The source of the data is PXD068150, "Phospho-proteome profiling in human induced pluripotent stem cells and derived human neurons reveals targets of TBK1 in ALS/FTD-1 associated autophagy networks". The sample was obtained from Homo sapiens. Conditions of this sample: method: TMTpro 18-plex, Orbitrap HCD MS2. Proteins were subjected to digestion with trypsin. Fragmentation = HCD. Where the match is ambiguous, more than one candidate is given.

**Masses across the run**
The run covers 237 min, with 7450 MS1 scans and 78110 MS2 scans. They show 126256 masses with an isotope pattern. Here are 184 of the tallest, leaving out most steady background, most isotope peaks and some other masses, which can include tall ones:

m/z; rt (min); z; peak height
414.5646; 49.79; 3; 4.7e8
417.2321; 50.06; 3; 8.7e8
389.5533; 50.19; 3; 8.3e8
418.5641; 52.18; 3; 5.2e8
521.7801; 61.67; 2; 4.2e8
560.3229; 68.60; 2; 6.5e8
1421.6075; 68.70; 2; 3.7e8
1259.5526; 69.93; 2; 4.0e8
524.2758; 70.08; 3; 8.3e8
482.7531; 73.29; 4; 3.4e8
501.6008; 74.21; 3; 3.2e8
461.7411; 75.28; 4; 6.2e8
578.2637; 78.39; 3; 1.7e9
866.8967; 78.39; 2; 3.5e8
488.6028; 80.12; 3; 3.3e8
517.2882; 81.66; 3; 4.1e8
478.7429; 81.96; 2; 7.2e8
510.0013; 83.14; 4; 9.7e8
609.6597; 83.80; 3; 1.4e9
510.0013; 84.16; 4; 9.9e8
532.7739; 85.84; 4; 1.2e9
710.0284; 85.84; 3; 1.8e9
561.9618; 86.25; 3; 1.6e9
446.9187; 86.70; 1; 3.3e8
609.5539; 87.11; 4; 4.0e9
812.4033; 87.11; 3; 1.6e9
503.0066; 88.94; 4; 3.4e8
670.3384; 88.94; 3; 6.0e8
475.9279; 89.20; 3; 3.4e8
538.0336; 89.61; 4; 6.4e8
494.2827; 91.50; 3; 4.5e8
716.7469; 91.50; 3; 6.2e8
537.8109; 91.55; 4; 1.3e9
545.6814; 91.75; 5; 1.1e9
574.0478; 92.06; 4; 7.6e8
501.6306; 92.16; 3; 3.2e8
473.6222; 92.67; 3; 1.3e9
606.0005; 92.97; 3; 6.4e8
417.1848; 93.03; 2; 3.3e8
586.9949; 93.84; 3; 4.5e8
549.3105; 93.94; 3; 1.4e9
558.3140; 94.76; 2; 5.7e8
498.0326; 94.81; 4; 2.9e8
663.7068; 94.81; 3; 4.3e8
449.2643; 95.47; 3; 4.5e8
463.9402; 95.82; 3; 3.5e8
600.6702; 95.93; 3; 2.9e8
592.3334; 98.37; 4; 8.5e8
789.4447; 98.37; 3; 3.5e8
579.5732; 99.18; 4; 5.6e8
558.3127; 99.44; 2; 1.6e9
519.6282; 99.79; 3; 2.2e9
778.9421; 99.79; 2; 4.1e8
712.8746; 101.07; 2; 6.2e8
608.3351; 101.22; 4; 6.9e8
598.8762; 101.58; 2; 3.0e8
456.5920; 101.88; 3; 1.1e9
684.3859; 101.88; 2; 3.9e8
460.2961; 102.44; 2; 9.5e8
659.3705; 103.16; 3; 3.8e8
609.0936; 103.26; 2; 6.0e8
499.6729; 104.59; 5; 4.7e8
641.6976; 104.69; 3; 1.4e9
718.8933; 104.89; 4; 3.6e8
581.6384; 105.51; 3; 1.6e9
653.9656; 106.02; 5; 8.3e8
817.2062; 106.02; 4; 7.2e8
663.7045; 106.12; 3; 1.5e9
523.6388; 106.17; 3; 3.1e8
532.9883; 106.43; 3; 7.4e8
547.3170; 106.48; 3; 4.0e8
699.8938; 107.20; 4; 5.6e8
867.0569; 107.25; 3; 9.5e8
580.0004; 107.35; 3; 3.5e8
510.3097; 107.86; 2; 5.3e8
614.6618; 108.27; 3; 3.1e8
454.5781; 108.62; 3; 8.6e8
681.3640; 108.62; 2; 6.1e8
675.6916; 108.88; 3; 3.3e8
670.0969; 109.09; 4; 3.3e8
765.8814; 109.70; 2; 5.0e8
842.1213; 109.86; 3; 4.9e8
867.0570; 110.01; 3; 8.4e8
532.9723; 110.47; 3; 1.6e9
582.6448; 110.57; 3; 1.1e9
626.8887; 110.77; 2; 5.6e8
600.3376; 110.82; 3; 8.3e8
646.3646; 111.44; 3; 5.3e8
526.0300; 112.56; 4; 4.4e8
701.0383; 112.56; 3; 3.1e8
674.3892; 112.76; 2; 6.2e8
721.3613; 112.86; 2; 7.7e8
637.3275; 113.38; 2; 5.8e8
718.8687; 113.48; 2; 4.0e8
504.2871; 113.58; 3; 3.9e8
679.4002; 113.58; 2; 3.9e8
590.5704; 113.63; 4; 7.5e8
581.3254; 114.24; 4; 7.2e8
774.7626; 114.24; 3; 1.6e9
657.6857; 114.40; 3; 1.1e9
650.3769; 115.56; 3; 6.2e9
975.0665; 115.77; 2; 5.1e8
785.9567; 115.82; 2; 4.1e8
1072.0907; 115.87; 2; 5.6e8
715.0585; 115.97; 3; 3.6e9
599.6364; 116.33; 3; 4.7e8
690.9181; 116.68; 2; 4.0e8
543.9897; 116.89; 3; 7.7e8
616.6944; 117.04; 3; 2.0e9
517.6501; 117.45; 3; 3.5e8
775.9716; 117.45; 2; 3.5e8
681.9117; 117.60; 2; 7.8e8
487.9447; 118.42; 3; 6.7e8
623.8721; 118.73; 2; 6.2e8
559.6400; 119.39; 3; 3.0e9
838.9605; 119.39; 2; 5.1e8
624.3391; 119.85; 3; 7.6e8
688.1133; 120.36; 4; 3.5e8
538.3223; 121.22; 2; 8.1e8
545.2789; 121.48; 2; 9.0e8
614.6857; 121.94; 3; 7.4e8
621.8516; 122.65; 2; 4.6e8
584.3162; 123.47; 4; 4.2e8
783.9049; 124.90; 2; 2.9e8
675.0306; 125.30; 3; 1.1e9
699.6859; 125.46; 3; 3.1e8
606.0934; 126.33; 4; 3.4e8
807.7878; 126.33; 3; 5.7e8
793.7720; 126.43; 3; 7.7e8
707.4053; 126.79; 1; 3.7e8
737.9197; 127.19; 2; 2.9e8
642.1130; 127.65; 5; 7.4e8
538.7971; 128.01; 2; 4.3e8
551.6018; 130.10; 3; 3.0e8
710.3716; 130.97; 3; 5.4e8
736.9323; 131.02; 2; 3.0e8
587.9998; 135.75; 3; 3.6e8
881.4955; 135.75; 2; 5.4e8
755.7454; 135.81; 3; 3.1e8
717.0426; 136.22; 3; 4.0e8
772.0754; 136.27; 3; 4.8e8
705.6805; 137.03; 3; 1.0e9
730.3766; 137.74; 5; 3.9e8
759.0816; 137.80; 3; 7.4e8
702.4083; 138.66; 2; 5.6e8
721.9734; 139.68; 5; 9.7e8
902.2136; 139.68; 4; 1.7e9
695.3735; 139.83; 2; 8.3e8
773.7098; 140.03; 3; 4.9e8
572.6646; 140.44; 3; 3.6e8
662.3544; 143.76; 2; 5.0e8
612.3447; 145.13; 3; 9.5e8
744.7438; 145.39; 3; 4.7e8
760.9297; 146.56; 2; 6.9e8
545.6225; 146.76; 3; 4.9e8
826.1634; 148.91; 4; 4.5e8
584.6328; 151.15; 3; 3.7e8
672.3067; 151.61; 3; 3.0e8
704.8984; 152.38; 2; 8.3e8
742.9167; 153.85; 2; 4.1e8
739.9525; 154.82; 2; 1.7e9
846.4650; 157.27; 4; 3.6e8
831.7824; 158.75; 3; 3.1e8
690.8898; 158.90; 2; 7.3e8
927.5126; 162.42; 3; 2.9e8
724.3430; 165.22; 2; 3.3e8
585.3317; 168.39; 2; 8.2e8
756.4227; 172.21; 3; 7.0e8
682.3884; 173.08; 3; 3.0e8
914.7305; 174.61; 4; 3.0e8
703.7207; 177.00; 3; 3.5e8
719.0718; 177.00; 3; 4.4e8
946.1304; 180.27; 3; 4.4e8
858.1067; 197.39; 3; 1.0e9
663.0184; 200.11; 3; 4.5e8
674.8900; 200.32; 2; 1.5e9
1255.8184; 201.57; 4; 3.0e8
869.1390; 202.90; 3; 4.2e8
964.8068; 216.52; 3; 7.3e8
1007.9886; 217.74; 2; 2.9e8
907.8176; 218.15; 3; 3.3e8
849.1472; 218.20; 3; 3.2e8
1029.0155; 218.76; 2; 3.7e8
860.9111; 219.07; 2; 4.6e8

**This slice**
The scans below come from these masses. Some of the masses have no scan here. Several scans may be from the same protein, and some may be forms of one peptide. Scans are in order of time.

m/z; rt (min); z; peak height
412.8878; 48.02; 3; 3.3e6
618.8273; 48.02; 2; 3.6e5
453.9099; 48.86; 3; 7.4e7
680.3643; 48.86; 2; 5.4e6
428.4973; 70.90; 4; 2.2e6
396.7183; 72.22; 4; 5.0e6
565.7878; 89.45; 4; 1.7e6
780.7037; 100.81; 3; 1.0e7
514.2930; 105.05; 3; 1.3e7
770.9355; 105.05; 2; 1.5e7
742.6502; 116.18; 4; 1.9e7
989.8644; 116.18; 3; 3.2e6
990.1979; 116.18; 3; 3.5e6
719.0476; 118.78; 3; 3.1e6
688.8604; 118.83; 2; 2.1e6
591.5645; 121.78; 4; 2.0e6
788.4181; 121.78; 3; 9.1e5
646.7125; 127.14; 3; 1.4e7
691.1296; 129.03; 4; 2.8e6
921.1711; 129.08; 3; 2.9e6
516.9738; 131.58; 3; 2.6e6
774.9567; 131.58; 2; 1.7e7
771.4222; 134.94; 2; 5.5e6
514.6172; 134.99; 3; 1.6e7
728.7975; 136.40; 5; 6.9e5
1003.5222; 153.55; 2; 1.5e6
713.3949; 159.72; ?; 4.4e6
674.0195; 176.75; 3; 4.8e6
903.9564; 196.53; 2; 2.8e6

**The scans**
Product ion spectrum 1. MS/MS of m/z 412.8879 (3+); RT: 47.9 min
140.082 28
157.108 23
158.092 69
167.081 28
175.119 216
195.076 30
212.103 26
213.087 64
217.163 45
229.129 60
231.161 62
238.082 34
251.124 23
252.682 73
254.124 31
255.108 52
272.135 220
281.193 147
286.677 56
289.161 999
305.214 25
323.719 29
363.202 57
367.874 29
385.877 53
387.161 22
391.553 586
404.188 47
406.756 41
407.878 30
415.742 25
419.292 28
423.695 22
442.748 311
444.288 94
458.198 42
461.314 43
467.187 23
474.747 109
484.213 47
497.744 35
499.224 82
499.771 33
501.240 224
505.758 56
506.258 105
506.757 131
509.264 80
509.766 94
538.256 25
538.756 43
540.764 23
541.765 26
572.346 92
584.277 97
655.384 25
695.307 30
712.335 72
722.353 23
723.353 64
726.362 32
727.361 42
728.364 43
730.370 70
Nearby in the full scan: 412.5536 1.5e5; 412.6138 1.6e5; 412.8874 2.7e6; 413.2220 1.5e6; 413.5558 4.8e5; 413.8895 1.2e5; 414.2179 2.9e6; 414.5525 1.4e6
Best hit: [TMTpro]-RQM[Oxidation]PDNR - 0.99
Peak labels: 157.11 (y1-H2O), 158.09 (y1-NH3), 175.12 (y1), 213.09 (internal-PD), 231.16 (b1^2), 251.12 (y4^2), 272.14 (y2-NH3), 286.68 (b2-NH3^2), 289.16 (y2), 305.21 (cleaved tag), 387.16 (y3-NH3), 391.55 (precursor-CH4SO^3), 404.19 (y3), 461.31 (b1), 474.75 (b5^2), 484.21 (y4-NH3), 501.24 (y4), 572.35 (b2-NH3), 584.28 (y5-CH4SO), 712.34 (y6-CH4SO)

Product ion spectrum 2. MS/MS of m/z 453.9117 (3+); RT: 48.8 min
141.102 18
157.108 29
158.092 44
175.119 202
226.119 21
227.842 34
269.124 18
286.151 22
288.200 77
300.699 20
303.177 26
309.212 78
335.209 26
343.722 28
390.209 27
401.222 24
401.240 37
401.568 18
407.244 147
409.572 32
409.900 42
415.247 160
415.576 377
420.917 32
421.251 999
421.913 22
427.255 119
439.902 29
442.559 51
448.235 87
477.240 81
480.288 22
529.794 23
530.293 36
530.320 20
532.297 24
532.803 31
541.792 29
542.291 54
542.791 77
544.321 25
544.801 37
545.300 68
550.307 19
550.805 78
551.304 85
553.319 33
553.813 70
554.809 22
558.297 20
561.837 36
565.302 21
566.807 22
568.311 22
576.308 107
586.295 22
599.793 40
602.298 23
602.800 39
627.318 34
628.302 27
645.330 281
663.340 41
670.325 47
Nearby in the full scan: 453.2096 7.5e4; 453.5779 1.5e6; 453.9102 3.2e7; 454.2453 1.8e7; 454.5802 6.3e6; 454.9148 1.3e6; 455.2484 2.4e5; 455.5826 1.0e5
Best hit: [TMTpro]-RRS[Phospho]VSSQR - 0.99
Peak labels: 157.11 (y1-H2O), 158.09 (y1-NH3), 175.12 (y1), 286.15 (y2-NH3), 300.70 (b2-NH3^2), 303.18 (y2), 309.21 (b2^2), 343.72 (b3-H3PO4^2), 390.21 (y3), 401.22 (y7-H3PO4^2), 421.25 (precursor-H3PO4^3), 448.24 (precursor-NH3^3), 477.24 (y4), 480.29 (b6-H3PO4^2), 544.32 (b7-H3PO4^2), 558.30 (y5-H2O), 576.31 (y5), 645.33 (y6-H3PO4)

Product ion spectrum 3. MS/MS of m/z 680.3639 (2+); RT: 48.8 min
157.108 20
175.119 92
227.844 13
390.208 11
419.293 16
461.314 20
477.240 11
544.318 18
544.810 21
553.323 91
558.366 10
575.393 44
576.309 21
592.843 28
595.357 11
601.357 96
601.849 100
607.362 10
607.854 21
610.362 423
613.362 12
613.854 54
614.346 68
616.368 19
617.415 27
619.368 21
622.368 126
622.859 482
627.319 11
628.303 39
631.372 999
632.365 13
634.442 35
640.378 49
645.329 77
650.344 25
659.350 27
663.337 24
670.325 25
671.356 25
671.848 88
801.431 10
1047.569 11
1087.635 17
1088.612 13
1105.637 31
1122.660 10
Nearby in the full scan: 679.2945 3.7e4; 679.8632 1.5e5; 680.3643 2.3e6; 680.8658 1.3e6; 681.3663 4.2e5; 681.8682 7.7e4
Same neutral mass as scan 2, at another charge and at about the same time. The peaks in common include that scan's y1, y3, y4 and y5.
Best hit: [TMTpro]-RRS[Phospho]VSSQR - 0.98
Peak labels: 157.11 (y1-H2O), 175.12 (y1), 390.21 (y3), 461.31 (b1), 477.24 (y4), 544.32 (b7-H3PO4^2), 576.31 (y5), 617.42 (b2), 631.37 (precursor-H3PO4^2), 645.33 (y6-H3PO4), 671.36 (precursor-H2O^2), 671.85 (precursor-NH3^2), 801.43 (y7-H3PO4), 1087.64 (b7-H3PO4)

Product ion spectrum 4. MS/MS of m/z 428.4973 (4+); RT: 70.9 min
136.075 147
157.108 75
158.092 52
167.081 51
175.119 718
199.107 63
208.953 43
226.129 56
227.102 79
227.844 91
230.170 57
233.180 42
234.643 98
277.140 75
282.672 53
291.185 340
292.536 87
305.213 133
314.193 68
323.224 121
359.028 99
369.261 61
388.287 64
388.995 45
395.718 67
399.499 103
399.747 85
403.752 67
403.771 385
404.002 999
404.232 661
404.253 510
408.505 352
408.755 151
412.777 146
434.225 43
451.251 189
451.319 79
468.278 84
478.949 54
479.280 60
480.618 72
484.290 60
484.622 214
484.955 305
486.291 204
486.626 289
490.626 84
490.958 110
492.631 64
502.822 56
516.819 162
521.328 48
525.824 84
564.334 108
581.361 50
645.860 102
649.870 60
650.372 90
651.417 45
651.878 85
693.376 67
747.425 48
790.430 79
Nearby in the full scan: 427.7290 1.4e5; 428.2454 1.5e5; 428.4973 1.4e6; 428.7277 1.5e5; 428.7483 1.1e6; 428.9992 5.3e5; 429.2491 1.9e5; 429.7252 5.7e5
Best hit: [TMTpro]-K[TMTpro]S[Phospho]PEIHRR - 0.99
Peak labels: 157.11 (y1-H2O), 158.09 (y1-NH3), 175.12 (y1), 199.11 (internal-PE-CO), 226.13 (y3-NH3^2), 227.10 (internal-PE), 234.64 (y3^2), 282.67 (y4-NH3^2), 291.19 (y4^2), 305.21 (cleaved tag), 314.19 (y2-NH3), 369.26 (b1^2), 395.72 (y6-NH3^2), 403.77 (b2-H3PO4^2), 404.00 (precursor-H3PO4^4), 404.23 (y6^2), 404.25 (precursor-H3PO4^4 isotope), 451.25 (y3-NH3), 468.28 (y3), 516.82 (b4-H3PO4^2), 564.33 (y4-NH3), 581.36 (y4), 693.38 (y5-NH3), 790.43 (y6-NH3)

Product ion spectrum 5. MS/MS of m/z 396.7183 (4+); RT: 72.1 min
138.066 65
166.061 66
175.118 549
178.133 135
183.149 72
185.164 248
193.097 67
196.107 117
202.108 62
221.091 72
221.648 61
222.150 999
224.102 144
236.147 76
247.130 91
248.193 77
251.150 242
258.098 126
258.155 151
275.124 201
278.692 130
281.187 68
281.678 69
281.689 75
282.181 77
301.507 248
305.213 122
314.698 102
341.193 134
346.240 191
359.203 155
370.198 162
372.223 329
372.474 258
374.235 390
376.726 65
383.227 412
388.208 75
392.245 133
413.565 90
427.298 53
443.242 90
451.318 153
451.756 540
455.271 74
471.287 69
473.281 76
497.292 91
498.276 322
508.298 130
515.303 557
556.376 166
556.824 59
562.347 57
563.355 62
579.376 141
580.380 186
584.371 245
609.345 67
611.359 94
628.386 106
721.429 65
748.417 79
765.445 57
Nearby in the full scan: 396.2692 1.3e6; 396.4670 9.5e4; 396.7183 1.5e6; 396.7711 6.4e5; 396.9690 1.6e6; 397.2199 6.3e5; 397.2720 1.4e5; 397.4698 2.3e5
Best hit: [TMTpro]-S[Phospho]PIHHIPSRR - 0.99
Peak labels: 175.12 (y1), 247.13 (internal-HH-CO), 251.15 (internal-IH), 258.16 (y4^2), 275.12 (internal-HH), 301.51 (y7^3), 305.21 (cleaved tag), 314.70 (y5^2), 341.19 (internal-PSR), 372.22 (precursor-H3PO4^4), 372.47 (precursor-H3PO4^4 isotope), 383.23 (y6^2), 388.21 (internal-IHH), 443.24 (y7-NH3^2), 451.76 (y7^2), 471.29 (b2-H3PO4), 497.29 (y4-H2O), 498.28 (y4-NH3), 508.30 (y8^2), 515.30 (y4), 556.82 (y9^2), 584.37 (b3-H3PO4), 611.36 (y5-NH3), 628.39 (y5), 721.43 (b4-H3PO4), 748.42 (y6-NH3), 765.45 (y6)

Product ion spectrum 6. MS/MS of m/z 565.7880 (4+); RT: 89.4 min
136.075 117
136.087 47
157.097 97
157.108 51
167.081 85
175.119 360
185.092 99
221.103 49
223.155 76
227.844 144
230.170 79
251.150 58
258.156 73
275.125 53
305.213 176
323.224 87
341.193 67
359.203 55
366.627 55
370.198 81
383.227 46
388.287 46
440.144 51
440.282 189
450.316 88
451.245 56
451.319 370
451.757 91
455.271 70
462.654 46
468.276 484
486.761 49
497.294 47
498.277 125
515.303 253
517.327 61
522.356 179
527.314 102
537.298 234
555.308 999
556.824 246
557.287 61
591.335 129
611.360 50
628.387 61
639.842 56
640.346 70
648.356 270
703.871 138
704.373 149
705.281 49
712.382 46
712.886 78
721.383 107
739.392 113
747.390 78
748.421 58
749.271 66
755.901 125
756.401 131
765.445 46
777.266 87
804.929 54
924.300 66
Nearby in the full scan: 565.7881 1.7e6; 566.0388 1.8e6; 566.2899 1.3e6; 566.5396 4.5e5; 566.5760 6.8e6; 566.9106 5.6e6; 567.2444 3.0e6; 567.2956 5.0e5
Relative to scan 5, this peptide measures about 676.28 Da heavier. Recurring here: scan 5's y1, y4, y4^2, y5, y6, y6^2, y7^2 and y9^2.
Best hit: [TMTpro]-YSPSQNS[Phospho]PIHHIPSRR - 0.99
Peak labels: 136.08 (imm. Y), 157.10 (internal-SP-CO), 157.11 (y1-H2O), 167.08 (internal-SP-H2O), 175.12 (y1), 185.09 (internal-SP), 223.16 (internal-IH-CO), 251.15 (internal-IH), 258.16 (y4^2), 275.13 (internal-HH), 305.21 (cleaved tag), 341.19 (internal-PSR), 383.23 (y6^2), 440.28 (a1), 451.76 (y7^2), 468.28 (b1), 497.29 (y4-H2O), 498.28 (y4-NH3), 515.30 (y4), 527.31 (a2), 537.30 (b2-H2O), 555.31 (b2), 556.82 (y9^2), 591.34 (y10-H3PO4^2), 611.36 (y5-NH3), 628.39 (y5), 648.36 (y11-H3PO4^2), 712.38 (y12-H3PO4^2), 712.89 (y12-H3PO4^2 isotope), 721.38 (b4-H2O), 739.39 (b4), 748.42 (y6-NH3), 755.90 (y13-H3PO4^2), 756.40 (y13-H3PO4^2 isotope), 765.45 (y6)

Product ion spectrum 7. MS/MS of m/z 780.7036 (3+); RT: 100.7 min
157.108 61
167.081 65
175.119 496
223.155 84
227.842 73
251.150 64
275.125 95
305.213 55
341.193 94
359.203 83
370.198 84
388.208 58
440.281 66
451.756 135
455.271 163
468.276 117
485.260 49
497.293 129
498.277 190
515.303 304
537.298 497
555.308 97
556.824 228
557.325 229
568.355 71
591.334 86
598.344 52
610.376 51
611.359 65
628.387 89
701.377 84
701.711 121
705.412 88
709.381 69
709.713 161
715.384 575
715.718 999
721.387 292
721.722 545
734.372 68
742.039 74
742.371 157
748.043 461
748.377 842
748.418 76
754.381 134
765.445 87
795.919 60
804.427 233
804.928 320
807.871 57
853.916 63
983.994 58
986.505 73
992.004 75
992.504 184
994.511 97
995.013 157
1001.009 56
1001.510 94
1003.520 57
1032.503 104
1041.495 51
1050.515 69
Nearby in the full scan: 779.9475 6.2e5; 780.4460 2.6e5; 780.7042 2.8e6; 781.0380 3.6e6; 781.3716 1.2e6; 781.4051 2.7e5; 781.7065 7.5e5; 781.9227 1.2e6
Against scan 6, the neutral mass is about 79.97 Da heavier. The peaks in common include scan 6's b1, y1, y4, y5, y6, y7^2 and y9^2.
Best hit: [TMTpro]-YS[Phospho]PSQNS[Phospho]PIHHIPSRR - 0.80; [TMTpro]-YSPS[Phospho]QNS[Phospho]PIHHIPSRR - 0.15
Positional isomers that this scan does not fully resolve.
Peak labels under the best match: 157.11 (y1-H2O), 175.12 (y1), 305.21 (cleaved tag), 341.19 (internal-PSR), 388.21 (internal-IHH), 440.28 (a1), 451.76 (y7^2), 468.28 (b1), 485.26 (internal-PIHH), 497.29 (y4-H2O), 498.28 (y4-NH3), 515.30 (y4), 537.30 (b2-H3PO4), 556.82 (y9^2), 557.33 (y9^2 isotope), 591.33 (y10-H3PO4^2), 598.34 (internal-PIHHI), 610.38 (y5-H2O), 611.36 (y5-NH3), 628.39 (y5), 721.39 (b4-H3PO4), 748.04 (precursor-H3PO4^3), 748.38 (precursor-H3PO4^3 isotope), 748.42 (y6-NH3), 765.45 (y6), 804.43 (y14-H3PO4^2), 804.93 (y14-H3PO4^2 isotope), 807.87 (b11-H3PO4^2)

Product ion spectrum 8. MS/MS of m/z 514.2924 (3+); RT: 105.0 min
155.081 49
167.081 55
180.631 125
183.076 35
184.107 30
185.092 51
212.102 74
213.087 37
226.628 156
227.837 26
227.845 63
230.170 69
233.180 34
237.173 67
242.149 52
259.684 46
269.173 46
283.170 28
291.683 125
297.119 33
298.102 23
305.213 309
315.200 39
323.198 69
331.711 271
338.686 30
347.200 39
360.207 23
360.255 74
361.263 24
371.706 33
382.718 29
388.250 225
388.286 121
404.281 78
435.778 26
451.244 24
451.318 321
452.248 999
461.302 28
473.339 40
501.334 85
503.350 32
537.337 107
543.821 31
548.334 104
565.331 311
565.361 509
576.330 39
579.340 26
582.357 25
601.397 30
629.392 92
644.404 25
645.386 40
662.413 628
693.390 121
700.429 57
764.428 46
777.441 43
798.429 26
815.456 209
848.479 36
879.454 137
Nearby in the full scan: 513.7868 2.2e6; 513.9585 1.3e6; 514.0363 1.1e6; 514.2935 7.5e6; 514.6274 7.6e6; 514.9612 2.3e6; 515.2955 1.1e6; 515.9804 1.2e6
Best hit: [TMTpro]-M[Oxidation]LQADPNK[TMTpro] - 0.99
Peak labels: 184.11 (internal-PN-CO), 185.09 (internal-DP-CO), 212.10 (internal-PN), 213.09 (internal-DP), 242.15 (internal-LQ), 305.21 (cleaved tag), 323.20 (y3-NH3^2), 331.71 (y3^2), 451.32 (y1), 452.25 (b1), 501.33 (b2-CH4SO), 537.34 (a2), 548.33 (y2-NH3), 565.33 (b2), 565.36 (y2), 629.39 (b3-CH4SO), 644.40 (y3-H2O), 645.39 (y3-NH3), 662.41 (y3), 693.39 (b3), 700.43 (b4-CH4SO), 764.43 (b4), 777.44 (y4), 815.46 (b5-CH4SO), 848.48 (y5), 879.45 (b5)

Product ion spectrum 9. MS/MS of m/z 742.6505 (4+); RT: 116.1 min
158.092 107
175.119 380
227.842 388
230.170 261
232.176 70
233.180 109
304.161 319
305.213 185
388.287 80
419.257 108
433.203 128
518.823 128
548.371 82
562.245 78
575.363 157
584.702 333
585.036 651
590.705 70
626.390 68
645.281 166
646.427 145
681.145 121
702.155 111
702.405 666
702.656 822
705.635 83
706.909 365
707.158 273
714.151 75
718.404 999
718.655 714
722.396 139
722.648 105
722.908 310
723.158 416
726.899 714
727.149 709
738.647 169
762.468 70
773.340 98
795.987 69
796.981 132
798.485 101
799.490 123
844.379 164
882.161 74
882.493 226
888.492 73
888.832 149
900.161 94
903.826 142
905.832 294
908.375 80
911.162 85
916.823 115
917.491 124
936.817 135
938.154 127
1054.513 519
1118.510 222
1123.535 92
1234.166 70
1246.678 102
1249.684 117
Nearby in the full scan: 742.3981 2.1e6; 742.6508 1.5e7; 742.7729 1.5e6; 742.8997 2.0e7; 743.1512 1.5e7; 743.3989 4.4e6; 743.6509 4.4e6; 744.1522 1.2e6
Best hit: [TMTpro]-NK[TMTpro]GQLTK[TMTpro]S[Phospho]PLAQM[Oxidation]EEER - 0.85; [TMTpro]-NK[TMTpro]GQLT[Phospho]K[TMTpro]SPLAQM[Oxidation]EEER - 0.05
Positional isomers that this scan does not fully resolve.
Peak labels under the best match: 158.09 (y1-NH3), 175.12 (y1), 304.16 (y2), 305.21 (cleaved tag), 419.26 (b1), 433.20 (y3), 518.82 (b4^2), 562.25 (y4), 575.36 (b5^2), 645.28 (y5-CH4SO), 773.34 (y6-CH4SO), 844.38 (y7-CH4SO), 908.38 (y7), 917.49 (y13-H3PO4^2), 1054.51 (y9-CH4SO), 1118.51 (y9)

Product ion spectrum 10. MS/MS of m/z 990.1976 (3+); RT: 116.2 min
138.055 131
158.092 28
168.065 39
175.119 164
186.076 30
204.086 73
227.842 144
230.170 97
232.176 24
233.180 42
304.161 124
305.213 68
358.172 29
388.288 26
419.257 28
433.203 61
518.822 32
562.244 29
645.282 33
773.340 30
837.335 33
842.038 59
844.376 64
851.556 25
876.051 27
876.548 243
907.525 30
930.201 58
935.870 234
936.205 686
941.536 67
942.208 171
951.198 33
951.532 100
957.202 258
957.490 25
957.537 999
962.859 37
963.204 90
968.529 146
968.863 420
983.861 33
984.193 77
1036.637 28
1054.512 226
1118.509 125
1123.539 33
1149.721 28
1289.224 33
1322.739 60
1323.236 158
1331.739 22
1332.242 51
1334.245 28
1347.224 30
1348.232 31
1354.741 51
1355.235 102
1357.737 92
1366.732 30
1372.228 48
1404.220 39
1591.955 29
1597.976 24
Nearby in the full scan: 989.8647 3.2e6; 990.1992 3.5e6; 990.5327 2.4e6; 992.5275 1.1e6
Best hit: [TMTpro]-NK[TMTpro]GQLTK[TMTpro]S[Phospho]PLAQM[Oxidation]EEER isolated at M+1 - 0.99
Peak labels: 158.09 (y1-NH3), 175.12 (y1), 304.16 (y2), 305.21 (cleaved tag), 419.26 (b1), 433.20 (y3), 518.82 (b4^2), 562.24 (y4), 645.28 (y5-CH4SO), 773.34 (y6-CH4SO), 837.34 (y6), 842.04 (b7^2), 844.38 (y7-CH4SO), 851.56 (b2), 876.55 (b8-H3PO4^2), 957.20 (precursor-H3PO4^3), 957.54 (precursor-H3PO4^3 isotope), 968.53 (precursor-CH4SO^3), 968.86 (precursor-CH4SO^3 isotope), 983.86 (precursor-H2O^3), 984.19 (precursor-NH3^3), 1036.64 (b4), 1054.51 (y9-CH4SO), 1118.51 (y9), 1149.72 (b5)

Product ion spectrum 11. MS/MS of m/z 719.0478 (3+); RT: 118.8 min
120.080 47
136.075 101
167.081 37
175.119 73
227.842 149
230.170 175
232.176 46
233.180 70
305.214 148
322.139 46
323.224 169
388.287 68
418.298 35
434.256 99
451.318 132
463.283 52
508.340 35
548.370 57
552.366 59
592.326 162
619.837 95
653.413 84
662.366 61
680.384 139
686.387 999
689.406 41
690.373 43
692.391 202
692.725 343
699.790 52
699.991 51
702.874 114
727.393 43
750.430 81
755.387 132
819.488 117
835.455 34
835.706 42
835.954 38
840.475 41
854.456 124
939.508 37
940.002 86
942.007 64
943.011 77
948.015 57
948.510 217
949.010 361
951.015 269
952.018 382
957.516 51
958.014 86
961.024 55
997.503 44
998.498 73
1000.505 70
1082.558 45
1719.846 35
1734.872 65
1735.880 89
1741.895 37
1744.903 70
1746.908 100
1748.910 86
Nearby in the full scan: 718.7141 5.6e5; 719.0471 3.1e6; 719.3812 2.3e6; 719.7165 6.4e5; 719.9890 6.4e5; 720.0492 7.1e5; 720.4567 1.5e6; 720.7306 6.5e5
Best hit: [TMTpro]-ETGYVVERPS[Phospho]TTK[TMTpro] - 0.99
Peak labels: 136.08 (imm. Y), 305.21 (cleaved tag), 322.14 (internal-TGY), 434.26 (b1), 451.32 (y1), 552.37 (y2), 592.33 (b3), 619.84 (b8^2), 653.41 (y3), 686.39 (precursor-H3PO4^3), 702.87 (b10-H3PO4^2), 727.39 (a4), 755.39 (b4), 819.49 (y5-H3PO4), 854.46 (b5), 1082.56 (b7)

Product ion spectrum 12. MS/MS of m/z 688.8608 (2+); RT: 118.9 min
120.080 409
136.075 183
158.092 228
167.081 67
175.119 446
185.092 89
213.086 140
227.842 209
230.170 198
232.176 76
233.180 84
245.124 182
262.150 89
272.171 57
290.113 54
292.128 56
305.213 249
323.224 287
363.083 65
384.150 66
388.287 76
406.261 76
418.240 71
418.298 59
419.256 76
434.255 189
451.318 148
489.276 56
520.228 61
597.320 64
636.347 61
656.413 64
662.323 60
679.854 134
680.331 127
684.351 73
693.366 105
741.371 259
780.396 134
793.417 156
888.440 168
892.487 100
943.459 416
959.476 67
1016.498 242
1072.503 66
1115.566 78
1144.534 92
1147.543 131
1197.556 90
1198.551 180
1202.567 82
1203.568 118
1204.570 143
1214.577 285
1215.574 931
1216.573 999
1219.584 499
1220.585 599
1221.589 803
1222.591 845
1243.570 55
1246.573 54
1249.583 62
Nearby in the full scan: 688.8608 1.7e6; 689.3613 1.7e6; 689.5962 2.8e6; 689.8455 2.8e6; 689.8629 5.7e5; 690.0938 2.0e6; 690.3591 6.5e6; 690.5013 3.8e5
Best hit: [TMTpro]-EYSGFAGVSR - 0.99
Peak labels: 120.08 (imm. F), 136.08 (imm. Y), 158.09 (y1-NH3), 175.12 (y1), 245.12 (y2-NH3), 262.15 (y2), 292.13 (internal-SGF), 305.21 (cleaved tag), 406.26 (a1), 418.24 (y4), 434.26 (b1), 489.28 (y5), 597.32 (b2), 636.35 (y6), 679.85 (precursor-H2O^2), 684.35 (b3), 693.37 (y7), 741.37 (b4), 780.40 (y8), 888.44 (b5), 943.46 (y9), 959.48 (b6), 1016.50 (b7), 1115.57 (b8)

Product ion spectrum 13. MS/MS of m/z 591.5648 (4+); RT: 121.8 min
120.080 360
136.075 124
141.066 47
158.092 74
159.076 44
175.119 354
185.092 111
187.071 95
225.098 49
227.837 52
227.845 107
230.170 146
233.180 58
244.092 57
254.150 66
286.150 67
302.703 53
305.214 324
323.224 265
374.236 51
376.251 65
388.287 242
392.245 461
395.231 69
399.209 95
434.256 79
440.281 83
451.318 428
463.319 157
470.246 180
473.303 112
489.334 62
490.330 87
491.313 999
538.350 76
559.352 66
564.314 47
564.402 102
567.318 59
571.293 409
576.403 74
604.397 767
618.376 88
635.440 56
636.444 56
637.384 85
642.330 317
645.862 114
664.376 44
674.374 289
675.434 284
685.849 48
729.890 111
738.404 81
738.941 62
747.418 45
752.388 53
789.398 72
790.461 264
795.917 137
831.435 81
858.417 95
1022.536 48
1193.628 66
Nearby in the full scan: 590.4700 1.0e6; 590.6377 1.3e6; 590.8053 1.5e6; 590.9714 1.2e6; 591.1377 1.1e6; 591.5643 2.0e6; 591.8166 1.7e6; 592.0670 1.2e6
Best hit: [TMTpro]-SVLADQGK[TMTpro]S[Phospho]FATASHR - 0.99
Peak labels: 120.08 (imm. F), 141.07 (internal-AS-H2O), 158.09 (y1-NH3), 159.08 (internal-AS), 175.12 (y1), 187.07 (internal-AD), 225.10 (internal-SH), 244.09 (internal-DQ), 286.15 (y5^2), 305.21 (cleaved tag), 392.25 (b1), 399.21 (y3), 463.32 (a2), 470.25 (y4), 473.30 (b2-H2O), 490.33 (internal-GK[TMTpro]), 491.31 (b2), 571.29 (y5), 576.40 (a3), 604.40 (b3), 642.33 (y6), 645.86 (y9-H3PO4^2), 674.37 (y10-H3PO4^2), 675.43 (b4), 685.85 (y9-H2O^2), 738.40 (y11-H3PO4^2), 738.94 (b9-H3PO4^2), 789.40 (y7), 790.46 (b5), 795.92 (y12-H3PO4^2), 831.44 (y13-H3PO4^2), 858.42 (y8-H3PO4)

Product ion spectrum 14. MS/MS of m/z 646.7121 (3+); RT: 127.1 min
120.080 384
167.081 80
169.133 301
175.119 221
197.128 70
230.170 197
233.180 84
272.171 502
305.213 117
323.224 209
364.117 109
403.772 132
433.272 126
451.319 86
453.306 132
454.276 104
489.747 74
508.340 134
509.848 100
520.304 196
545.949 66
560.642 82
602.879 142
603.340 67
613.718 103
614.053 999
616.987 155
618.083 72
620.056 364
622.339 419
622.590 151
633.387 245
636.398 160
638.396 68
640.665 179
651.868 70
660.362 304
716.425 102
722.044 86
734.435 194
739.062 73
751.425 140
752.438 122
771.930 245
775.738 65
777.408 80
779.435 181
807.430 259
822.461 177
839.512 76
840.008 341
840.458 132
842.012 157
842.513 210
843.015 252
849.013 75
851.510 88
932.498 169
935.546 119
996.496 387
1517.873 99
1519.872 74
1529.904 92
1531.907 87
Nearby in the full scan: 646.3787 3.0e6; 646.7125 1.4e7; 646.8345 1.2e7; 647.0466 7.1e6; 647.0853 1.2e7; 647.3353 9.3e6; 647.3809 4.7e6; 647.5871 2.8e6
Best hit: [TMTpro]-K[TMTpro]S[Phospho]VLADQGK[TMTpro] - 0.99
Peak labels: 305.21 (cleaved tag), 403.77 (b2-H3PO4^2), 451.32 (y1), 453.31 (b3-H3PO4^2), 508.34 (y2), 509.85 (b4-H3PO4^2), 602.88 (b6-H3PO4^2), 614.05 (precursor-H3PO4^3), 636.40 (y3), 651.87 (b6^2), 751.43 (y4), 822.46 (y5), 935.55 (y6)

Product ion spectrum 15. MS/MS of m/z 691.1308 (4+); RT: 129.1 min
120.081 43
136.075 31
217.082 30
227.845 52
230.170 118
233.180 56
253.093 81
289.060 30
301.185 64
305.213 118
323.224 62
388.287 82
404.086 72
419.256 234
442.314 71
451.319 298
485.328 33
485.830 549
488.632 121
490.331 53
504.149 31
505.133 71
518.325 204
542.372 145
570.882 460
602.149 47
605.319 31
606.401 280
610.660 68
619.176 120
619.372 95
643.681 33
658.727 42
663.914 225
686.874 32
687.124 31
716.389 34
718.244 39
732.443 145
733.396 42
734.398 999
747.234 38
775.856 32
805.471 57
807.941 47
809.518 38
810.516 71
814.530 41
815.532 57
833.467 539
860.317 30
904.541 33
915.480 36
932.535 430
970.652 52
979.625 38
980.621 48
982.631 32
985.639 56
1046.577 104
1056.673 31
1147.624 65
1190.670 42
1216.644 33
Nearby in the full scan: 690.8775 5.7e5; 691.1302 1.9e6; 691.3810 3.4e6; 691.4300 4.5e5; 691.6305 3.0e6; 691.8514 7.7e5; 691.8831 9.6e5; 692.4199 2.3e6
Best hit: [TMTpro]-NVTDVVNTC[Trioxidation]HDAGISK[TMTpro]K[TMTpro] - 0.90
Peak labels: 217.08 (internal-TD), 253.09 (internal-HD), 289.06 (internal-C[Trioxidation]H), 305.21 (cleaved tag), 404.09 (internal-C[Trioxidation]HD), 419.26 (b1), 442.31 (y2^2), 451.32 (y1), 485.83 (y3^2), 488.63 (y8^3), 490.33 (a2), 504.15 (internal-NTC[Trioxidation]H), 505.13 (internal-TC[Trioxidation]HD), 518.33 (b2), 542.37 (y4^2), 570.88 (y5^2), 606.40 (y6^2), 610.66 (y11^3), 619.37 (b3), 643.68 (y12^3), 663.91 (y7^2), 686.87 (precursor-NH3^4), 687.12 (precursor-NH3^4 isotope), 716.39 (b4-H2O), 732.44 (y8^2), 734.40 (b4), 775.86 (b11^2), 805.47 (a5), 807.94 (y9^2), 833.47 (b5), 904.54 (a6), 915.48 (y11^2), 932.54 (b6), 970.65 (y3), 1046.58 (b7), 1147.62 (b8)

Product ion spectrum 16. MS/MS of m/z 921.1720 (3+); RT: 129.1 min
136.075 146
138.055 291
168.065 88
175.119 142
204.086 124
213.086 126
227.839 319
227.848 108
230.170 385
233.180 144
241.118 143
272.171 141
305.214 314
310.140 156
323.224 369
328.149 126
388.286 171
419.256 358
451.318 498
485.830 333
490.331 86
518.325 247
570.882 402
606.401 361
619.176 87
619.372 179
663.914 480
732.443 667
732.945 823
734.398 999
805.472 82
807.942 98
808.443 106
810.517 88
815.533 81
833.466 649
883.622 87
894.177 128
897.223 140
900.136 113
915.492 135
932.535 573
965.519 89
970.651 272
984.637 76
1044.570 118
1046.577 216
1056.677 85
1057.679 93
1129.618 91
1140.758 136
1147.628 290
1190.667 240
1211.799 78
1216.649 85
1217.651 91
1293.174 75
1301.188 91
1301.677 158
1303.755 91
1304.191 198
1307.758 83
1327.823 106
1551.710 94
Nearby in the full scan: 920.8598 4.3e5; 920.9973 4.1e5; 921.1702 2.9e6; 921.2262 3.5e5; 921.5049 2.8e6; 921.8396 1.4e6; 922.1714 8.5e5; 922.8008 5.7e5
Same neutral mass as scan 15, at another charge and at about the same time. The peaks in common include scan 15's y3, y3^2, y5^2, y6^2, y7^2, y8^2, y9^2 and y11^2.
Best hit: [TMTpro]-NVTDVVNTC[Trioxidation]HDAGISK[TMTpro]K[TMTpro] - 0.90
Peak labels: 305.21 (cleaved tag), 419.26 (b1), 451.32 (y1), 485.83 (y3^2), 490.33 (a2), 518.33 (b2), 570.88 (y5^2), 606.40 (y6^2), 619.37 (b3), 663.91 (y7^2), 732.44 (y8^2), 732.95 (y8^2 isotope), 734.40 (b4), 805.47 (a5), 807.94 (y9^2), 808.44 (y9^2 isotope), 833.47 (b5), 883.62 (y2), 915.49 (y11^2), 932.54 (b6), 970.65 (y3), 1046.58 (b7), 1129.62 (b8-H2O), 1140.76 (y5), 1147.63 (b8), 1211.80 (y6)

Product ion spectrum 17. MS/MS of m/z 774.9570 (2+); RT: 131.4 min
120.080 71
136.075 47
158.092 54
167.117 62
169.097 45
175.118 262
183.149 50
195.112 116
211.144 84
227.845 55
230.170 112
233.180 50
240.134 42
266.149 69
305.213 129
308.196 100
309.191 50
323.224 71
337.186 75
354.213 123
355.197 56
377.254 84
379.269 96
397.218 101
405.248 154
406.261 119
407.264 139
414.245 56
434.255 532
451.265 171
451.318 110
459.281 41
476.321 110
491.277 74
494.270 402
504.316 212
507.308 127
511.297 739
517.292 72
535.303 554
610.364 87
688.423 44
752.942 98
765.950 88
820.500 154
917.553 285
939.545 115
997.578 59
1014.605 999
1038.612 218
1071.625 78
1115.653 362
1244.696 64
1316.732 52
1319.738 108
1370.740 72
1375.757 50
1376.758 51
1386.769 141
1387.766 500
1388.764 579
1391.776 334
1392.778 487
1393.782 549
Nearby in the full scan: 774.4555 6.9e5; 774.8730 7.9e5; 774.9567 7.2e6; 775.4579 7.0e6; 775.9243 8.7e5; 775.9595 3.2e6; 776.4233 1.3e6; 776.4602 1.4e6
Best hit: [TMTpro]-ETPPPLVPPAAR - 0.99
Peak labels: 158.09 (y1-NH3), 167.12 (internal-PP-CO), 169.10 (internal-PA), 175.12 (y1), 183.15 (internal-PL-CO), 195.11 (internal-PP), 211.14 (internal-PL), 240.13 (internal-PAA), 266.15 (internal-PPA), 305.21 (cleaved tag), 308.20 (internal-PPL), 337.19 (internal-PPAA), 397.22 (y4-NH3), 405.25 (internal-PPPL), 406.26 (a1), 407.26 (internal-PPLV), 414.25 (y4), 434.26 (b1), 459.28 (y9^2), 494.27 (y5-NH3), 504.32 (internal-PPPLV), 507.31 (a2), 511.30 (y5), 517.29 (b2-H2O), 535.30 (b2), 610.36 (y6), 765.95 (precursor-H2O^2), 820.50 (y8), 917.55 (y9), 939.55 (b6), 997.58 (y10-NH3), 1014.61 (y10), 1038.61 (b7), 1115.65 (y11)

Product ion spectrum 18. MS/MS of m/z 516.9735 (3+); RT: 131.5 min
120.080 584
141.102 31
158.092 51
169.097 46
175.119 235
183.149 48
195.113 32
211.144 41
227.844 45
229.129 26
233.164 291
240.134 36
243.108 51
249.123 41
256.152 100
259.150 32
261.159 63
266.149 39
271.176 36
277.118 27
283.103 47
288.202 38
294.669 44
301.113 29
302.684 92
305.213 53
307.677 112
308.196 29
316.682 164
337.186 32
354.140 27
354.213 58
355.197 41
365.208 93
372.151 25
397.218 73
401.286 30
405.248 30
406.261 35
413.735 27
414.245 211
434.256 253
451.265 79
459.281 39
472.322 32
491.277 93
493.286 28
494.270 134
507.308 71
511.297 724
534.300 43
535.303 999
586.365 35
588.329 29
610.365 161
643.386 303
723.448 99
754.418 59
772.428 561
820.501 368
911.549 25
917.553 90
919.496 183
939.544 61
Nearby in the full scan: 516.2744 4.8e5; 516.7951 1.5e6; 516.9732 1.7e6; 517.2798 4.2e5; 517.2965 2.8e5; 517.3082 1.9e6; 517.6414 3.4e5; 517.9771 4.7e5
Same neutral mass as scan 17, in a different charge state and at about the same time. Recurring here: scan 17's b6, y1, y4, y5, y6, y8, y9 and y9^2.
Best hit: [TMTpro]-ETPPPLVPPAAR - 0.99
Peak labels: 141.10 (internal-PA-CO), 158.09 (y1-NH3), 169.10 (internal-PA), 175.12 (y1), 183.15 (internal-PL-CO), 195.11 (internal-PP), 211.14 (internal-PL), 229.13 (y2-NH3), 240.13 (internal-PAA), 256.15 (y5^2), 266.15 (internal-PPA), 305.21 (cleaved tag), 308.20 (internal-PPL), 337.19 (internal-PPAA), 397.22 (y4-NH3), 405.25 (internal-PPPL), 406.26 (a1), 414.25 (y4), 434.26 (b1), 459.28 (y9^2), 494.27 (y5-NH3), 507.31 (a2), 511.30 (y5), 535.30 (b2), 610.37 (y6), 723.45 (y7), 820.50 (y8), 911.55 (a6), 917.55 (y9), 939.54 (b6)

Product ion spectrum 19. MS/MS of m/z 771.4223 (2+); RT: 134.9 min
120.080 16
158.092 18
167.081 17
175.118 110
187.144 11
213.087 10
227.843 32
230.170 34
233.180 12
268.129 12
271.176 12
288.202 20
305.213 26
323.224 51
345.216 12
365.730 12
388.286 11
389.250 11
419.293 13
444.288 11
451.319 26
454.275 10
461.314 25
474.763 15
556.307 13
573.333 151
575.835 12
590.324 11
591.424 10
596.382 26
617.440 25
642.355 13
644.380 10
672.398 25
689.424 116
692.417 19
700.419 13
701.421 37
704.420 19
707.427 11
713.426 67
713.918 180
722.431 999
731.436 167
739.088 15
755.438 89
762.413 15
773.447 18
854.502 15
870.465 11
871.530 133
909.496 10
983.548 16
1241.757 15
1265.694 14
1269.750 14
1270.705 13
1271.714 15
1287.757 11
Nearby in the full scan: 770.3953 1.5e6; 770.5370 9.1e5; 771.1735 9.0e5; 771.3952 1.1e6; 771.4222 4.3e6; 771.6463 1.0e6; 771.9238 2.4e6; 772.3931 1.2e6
Best hit: [TMTpro]-RIDIS[Phospho]PSTLR - 0.99
Peak labels: 158.09 (y1-NH3), 175.12 (y1), 271.18 (y2-NH3), 288.20 (y2), 305.21 (cleaved tag), 389.25 (y3), 461.31 (b1), 556.31 (y5-NH3), 573.33 (y5), 642.36 (y6-H3PO4), 672.40 (b3-NH3), 689.42 (b3), 722.43 (precursor-H3PO4^2), 755.44 (y7-H3PO4), 762.41 (precursor-H2O^2), 870.47 (y8-H3PO4), 871.53 (b5-H3PO4), 983.55 (y9-H3PO4), 1269.75 (b9-H3PO4)

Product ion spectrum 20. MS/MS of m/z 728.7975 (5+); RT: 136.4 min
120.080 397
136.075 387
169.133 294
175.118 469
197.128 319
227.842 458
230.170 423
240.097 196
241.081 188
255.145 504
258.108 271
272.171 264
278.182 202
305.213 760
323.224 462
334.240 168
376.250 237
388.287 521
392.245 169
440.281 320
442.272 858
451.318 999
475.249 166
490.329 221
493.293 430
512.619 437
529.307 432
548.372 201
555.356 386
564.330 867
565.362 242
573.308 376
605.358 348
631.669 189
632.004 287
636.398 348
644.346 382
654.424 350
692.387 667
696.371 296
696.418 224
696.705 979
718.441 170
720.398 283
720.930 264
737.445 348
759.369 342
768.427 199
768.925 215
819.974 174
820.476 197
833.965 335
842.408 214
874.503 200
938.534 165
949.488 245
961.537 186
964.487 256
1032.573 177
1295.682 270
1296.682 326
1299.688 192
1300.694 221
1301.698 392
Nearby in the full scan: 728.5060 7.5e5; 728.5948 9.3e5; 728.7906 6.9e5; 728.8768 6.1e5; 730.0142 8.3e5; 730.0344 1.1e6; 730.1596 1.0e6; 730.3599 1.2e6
Best hit: [TMTpro]-STAQQELDGK[TMTpro]PAS[Phospho]PTPVIVASHTANK[TMTpro] - 0.95
Peak labels: 305.21 (cleaved tag), 392.25 (b1), 451.32 (y1), 493.29 (b2), 564.33 (b3), 565.36 (y2), 605.36 (internal-DGK[TMTpro]), 636.40 (y3), 692.39 (b4), 718.44 (internal-LDGK[TMTpro]), 720.93 (y11^2), 737.45 (y4), 819.97 (y13^2), 820.48 (y13^2 isotope), 833.97 (b10^2), 874.50 (y5), 938.53 (y16-H3PO4^2), 949.49 (b6), 961.54 (y6), 1032.57 (y7), 1295.68 (b19-H2O^2)

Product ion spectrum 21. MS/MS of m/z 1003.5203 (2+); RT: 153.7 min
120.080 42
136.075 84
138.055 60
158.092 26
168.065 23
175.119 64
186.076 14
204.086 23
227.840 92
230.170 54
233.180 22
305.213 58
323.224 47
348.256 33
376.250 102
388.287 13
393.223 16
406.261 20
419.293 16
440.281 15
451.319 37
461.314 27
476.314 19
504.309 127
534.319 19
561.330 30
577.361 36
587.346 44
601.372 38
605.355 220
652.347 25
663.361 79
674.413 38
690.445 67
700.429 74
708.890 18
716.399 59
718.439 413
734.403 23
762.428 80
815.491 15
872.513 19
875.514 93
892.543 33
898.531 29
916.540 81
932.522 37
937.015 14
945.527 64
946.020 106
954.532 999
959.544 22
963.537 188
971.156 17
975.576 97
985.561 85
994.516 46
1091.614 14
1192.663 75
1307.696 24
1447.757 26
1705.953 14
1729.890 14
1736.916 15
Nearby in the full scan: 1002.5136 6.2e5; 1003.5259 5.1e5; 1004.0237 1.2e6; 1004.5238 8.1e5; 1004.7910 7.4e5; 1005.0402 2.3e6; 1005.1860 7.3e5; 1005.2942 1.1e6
Best hit: [TMTpro]-RAS[Phospho]DTSLTQGIVAFR - 0.99
Peak labels: 120.08 (imm. F), 158.09 (y1-NH3), 175.12 (y1), 305.21 (cleaved tag), 393.22 (y3), 461.31 (b1), 601.37 (b3-H3PO4), 652.35 (b10-H3PO4^2), 708.89 (b11-H3PO4^2), 716.40 (b4-H3PO4), 954.53 (precursor-H3PO4^2), 994.52 (precursor-H2O^2), 1091.61 (y10), 1192.66 (y11), 1307.70 (y12), 1447.76 (y14-H3PO4)

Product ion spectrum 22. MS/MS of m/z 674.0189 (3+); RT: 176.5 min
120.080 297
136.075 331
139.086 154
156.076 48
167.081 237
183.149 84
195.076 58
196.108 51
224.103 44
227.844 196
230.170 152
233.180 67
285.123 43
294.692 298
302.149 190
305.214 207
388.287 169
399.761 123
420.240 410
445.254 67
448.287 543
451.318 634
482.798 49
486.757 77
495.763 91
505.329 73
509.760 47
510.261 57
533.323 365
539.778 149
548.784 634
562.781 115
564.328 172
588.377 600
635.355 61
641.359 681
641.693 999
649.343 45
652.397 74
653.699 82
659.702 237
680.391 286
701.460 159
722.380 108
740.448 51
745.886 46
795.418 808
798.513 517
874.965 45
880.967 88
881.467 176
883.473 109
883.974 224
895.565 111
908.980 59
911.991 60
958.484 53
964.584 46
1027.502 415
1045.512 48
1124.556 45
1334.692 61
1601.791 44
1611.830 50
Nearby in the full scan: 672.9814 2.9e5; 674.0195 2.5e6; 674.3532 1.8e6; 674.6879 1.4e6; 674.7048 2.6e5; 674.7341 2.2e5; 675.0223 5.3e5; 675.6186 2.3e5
Best hit: [TMTpro]-DLFDYS[Phospho]PPLHK[TMTpro] - 0.99
Peak labels: 120.08 (imm. F), 136.08 (imm. Y), 294.69 (y2^2), 305.21 (cleaved tag), 399.76 (y4^2), 420.24 (b1), 445.25 (internal-PPLH), 448.29 (y5^2), 451.32 (y1), 482.80 (y6-H3PO4^2), 505.33 (a2), 533.32 (b2), 564.33 (y7-H3PO4^2), 588.38 (y2), 641.36 (precursor-H3PO4^3), 641.69 (precursor-H3PO4^3 isotope), 652.40 (a3), 680.39 (b3), 701.46 (y3), 795.42 (b4), 798.51 (y4), 895.57 (y5), 958.48 (b5), 964.58 (y6-H3PO4), 1027.50 (b6-H3PO4), 1124.56 (b7-H3PO4), 1334.69 (b9-H3PO4)

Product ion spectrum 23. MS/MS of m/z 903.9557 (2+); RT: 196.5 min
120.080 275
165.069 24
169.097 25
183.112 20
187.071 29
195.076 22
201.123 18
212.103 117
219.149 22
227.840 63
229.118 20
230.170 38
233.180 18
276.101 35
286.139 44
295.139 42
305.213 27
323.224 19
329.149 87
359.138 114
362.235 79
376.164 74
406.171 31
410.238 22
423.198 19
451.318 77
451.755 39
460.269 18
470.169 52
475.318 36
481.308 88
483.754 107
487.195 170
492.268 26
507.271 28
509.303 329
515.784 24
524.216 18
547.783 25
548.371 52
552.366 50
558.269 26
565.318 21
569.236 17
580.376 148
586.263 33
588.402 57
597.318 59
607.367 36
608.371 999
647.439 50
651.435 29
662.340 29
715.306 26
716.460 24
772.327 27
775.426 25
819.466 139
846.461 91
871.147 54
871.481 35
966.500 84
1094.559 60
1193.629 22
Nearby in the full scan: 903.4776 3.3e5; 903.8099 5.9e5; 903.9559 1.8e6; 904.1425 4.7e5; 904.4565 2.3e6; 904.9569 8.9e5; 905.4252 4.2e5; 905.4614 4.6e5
Best hit: [TMTpro]-GFVPNM[Oxidation]QVEGVFY - 0.99
Peak labels: 120.08 (imm. F), 187.07 (internal-EG), 201.12 (internal-VE-CO), 212.10 (internal-PN), 229.12 (internal-VE), 276.10 (internal-M[Oxidation]Q), 286.14 (internal-VEG), 305.21 (cleaved tag), 329.15 (y2), 359.14 (internal-PNM[Oxidation]), 362.24 (b1), 481.31 (a2), 487.20 (internal-PNM[Oxidation]Q), 509.30 (b2), 580.38 (a3), 586.26 (internal-PNM[Oxidation]QV), 608.37 (b3), 715.31 (internal-PNM[Oxidation]QVE), 819.47 (b5), 966.50 (b6), 1094.56 (b7), 1193.63 (b8)

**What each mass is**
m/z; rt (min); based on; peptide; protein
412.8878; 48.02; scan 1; [TMTpro]-RQM[Oxidation]PDNR; SEPTIN7
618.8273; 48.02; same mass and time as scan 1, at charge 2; [TMTpro]-RQM[Oxidation]PDNR; SEPTIN7
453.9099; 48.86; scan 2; [TMTpro]-RRS[Phospho]VSSQR; BCLAF1
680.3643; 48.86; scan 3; [TMTpro]-RRS[Phospho]VSSQR; BCLAF1
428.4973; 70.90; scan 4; [TMTpro]-K[TMTpro]S[Phospho]PEIHRR; BCLAF1 (or a close relative)
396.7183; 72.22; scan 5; [TMTpro]-S[Phospho]PIHHIPSRR; BCLAF1
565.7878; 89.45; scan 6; [TMTpro]-YSPSQNS[Phospho]PIHHIPSRR; BCLAF1
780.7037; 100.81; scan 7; [TMTpro]-YS[Phospho]PSQNS[Phospho]PIHHIPSRR (site uncertain); BCLAF1
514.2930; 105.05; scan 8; [TMTpro]-M[Oxidation]LQADPNK[TMTpro]; RTCB
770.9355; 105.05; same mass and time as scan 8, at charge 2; [TMTpro]-M[Oxidation]LQADPNK[TMTpro]; RTCB
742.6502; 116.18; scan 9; [TMTpro]-NK[TMTpro]GQLTK[TMTpro]S[Phospho]PLAQM[Oxidation]EEER (site uncertain); SEPTIN7
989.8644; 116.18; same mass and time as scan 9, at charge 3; [TMTpro]-NK[TMTpro]GQLTK[TMTpro]S[Phospho]PLAQM[Oxidation]EEER (site uncertain); SEPTIN7
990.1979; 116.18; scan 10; [TMTpro]-NK[TMTpro]GQLTK[TMTpro]S[Phospho]PLAQM[Oxidation]EEER isolated at M+1; SEPTIN7
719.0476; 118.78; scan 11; [TMTpro]-ETGYVVERPS[Phospho]TTK[TMTpro]; BCLAF1
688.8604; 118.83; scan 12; [TMTpro]-EYSGFAGVSR; BCLAF1
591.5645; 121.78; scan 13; [TMTpro]-SVLADQGK[TMTpro]S[Phospho]FATASHR; BCLAF1
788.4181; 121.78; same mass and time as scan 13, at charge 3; [TMTpro]-SVLADQGK[TMTpro]S[Phospho]FATASHR; BCLAF1
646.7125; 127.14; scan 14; [TMTpro]-K[TMTpro]S[Phospho]VLADQGK[TMTpro]; BCLAF1
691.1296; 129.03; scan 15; [TMTpro]-NVTDVVNTC[Trioxidation]HDAGISK[TMTpro]K[TMTpro]; RTCB
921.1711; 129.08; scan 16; [TMTpro]-NVTDVVNTC[Trioxidation]HDAGISK[TMTpro]K[TMTpro]; RTCB
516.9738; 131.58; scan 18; [TMTpro]-ETPPPLVPPAAR; WDR77
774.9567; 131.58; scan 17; [TMTpro]-ETPPPLVPPAAR; WDR77
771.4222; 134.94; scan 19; [TMTpro]-RIDIS[Phospho]PSTLR; BCLAF1
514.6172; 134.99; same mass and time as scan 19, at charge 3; [TMTpro]-RIDIS[Phospho]PSTLR; BCLAF1
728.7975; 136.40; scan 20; [TMTpro]-STAQQELDGK[TMTpro]PAS[Phospho]PTPVIVASHTANK[TMTpro]; COPB2
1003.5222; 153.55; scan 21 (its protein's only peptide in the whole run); [TMTpro]-RAS[Phospho]DTSLTQGIVAFR; SIK2 (rests on one peptide)
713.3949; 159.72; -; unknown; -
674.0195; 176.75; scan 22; [TMTpro]-DLFDYS[Phospho]PPLHK[TMTpro]; BCLAF1
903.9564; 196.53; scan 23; [TMTpro]-GFVPNM[Oxidation]QVEGVFY; RTCB

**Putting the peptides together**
- Scans 1, 9 and 10: 2 peptides of Septin-7 (SEPTIN7, Q16181). These scans cover residues 151-157 and 327-343 of its 437 residues.
- Scans 2, 3, 4, 5, 6, 7, 11, 12, 13, 14, 19 and 22: 10 peptides of Bcl-2-associated transcription factor 1 (BCLAF1, Q9NYF8). These scans cover residues 117-124, 284-299, 413-429, 463-475, 507-517, 647-663 and 785-794 of its 920 residues. 1 of the peptides could also come from a close relative.
- Scans 8, 15, 16 and 23: 3 peptides of RNA-splicing ligase RtcB homolog (RTCB, Q9Y3I0). These scans cover residues 25-37, 199-206 and 477-493 of its 505 residues.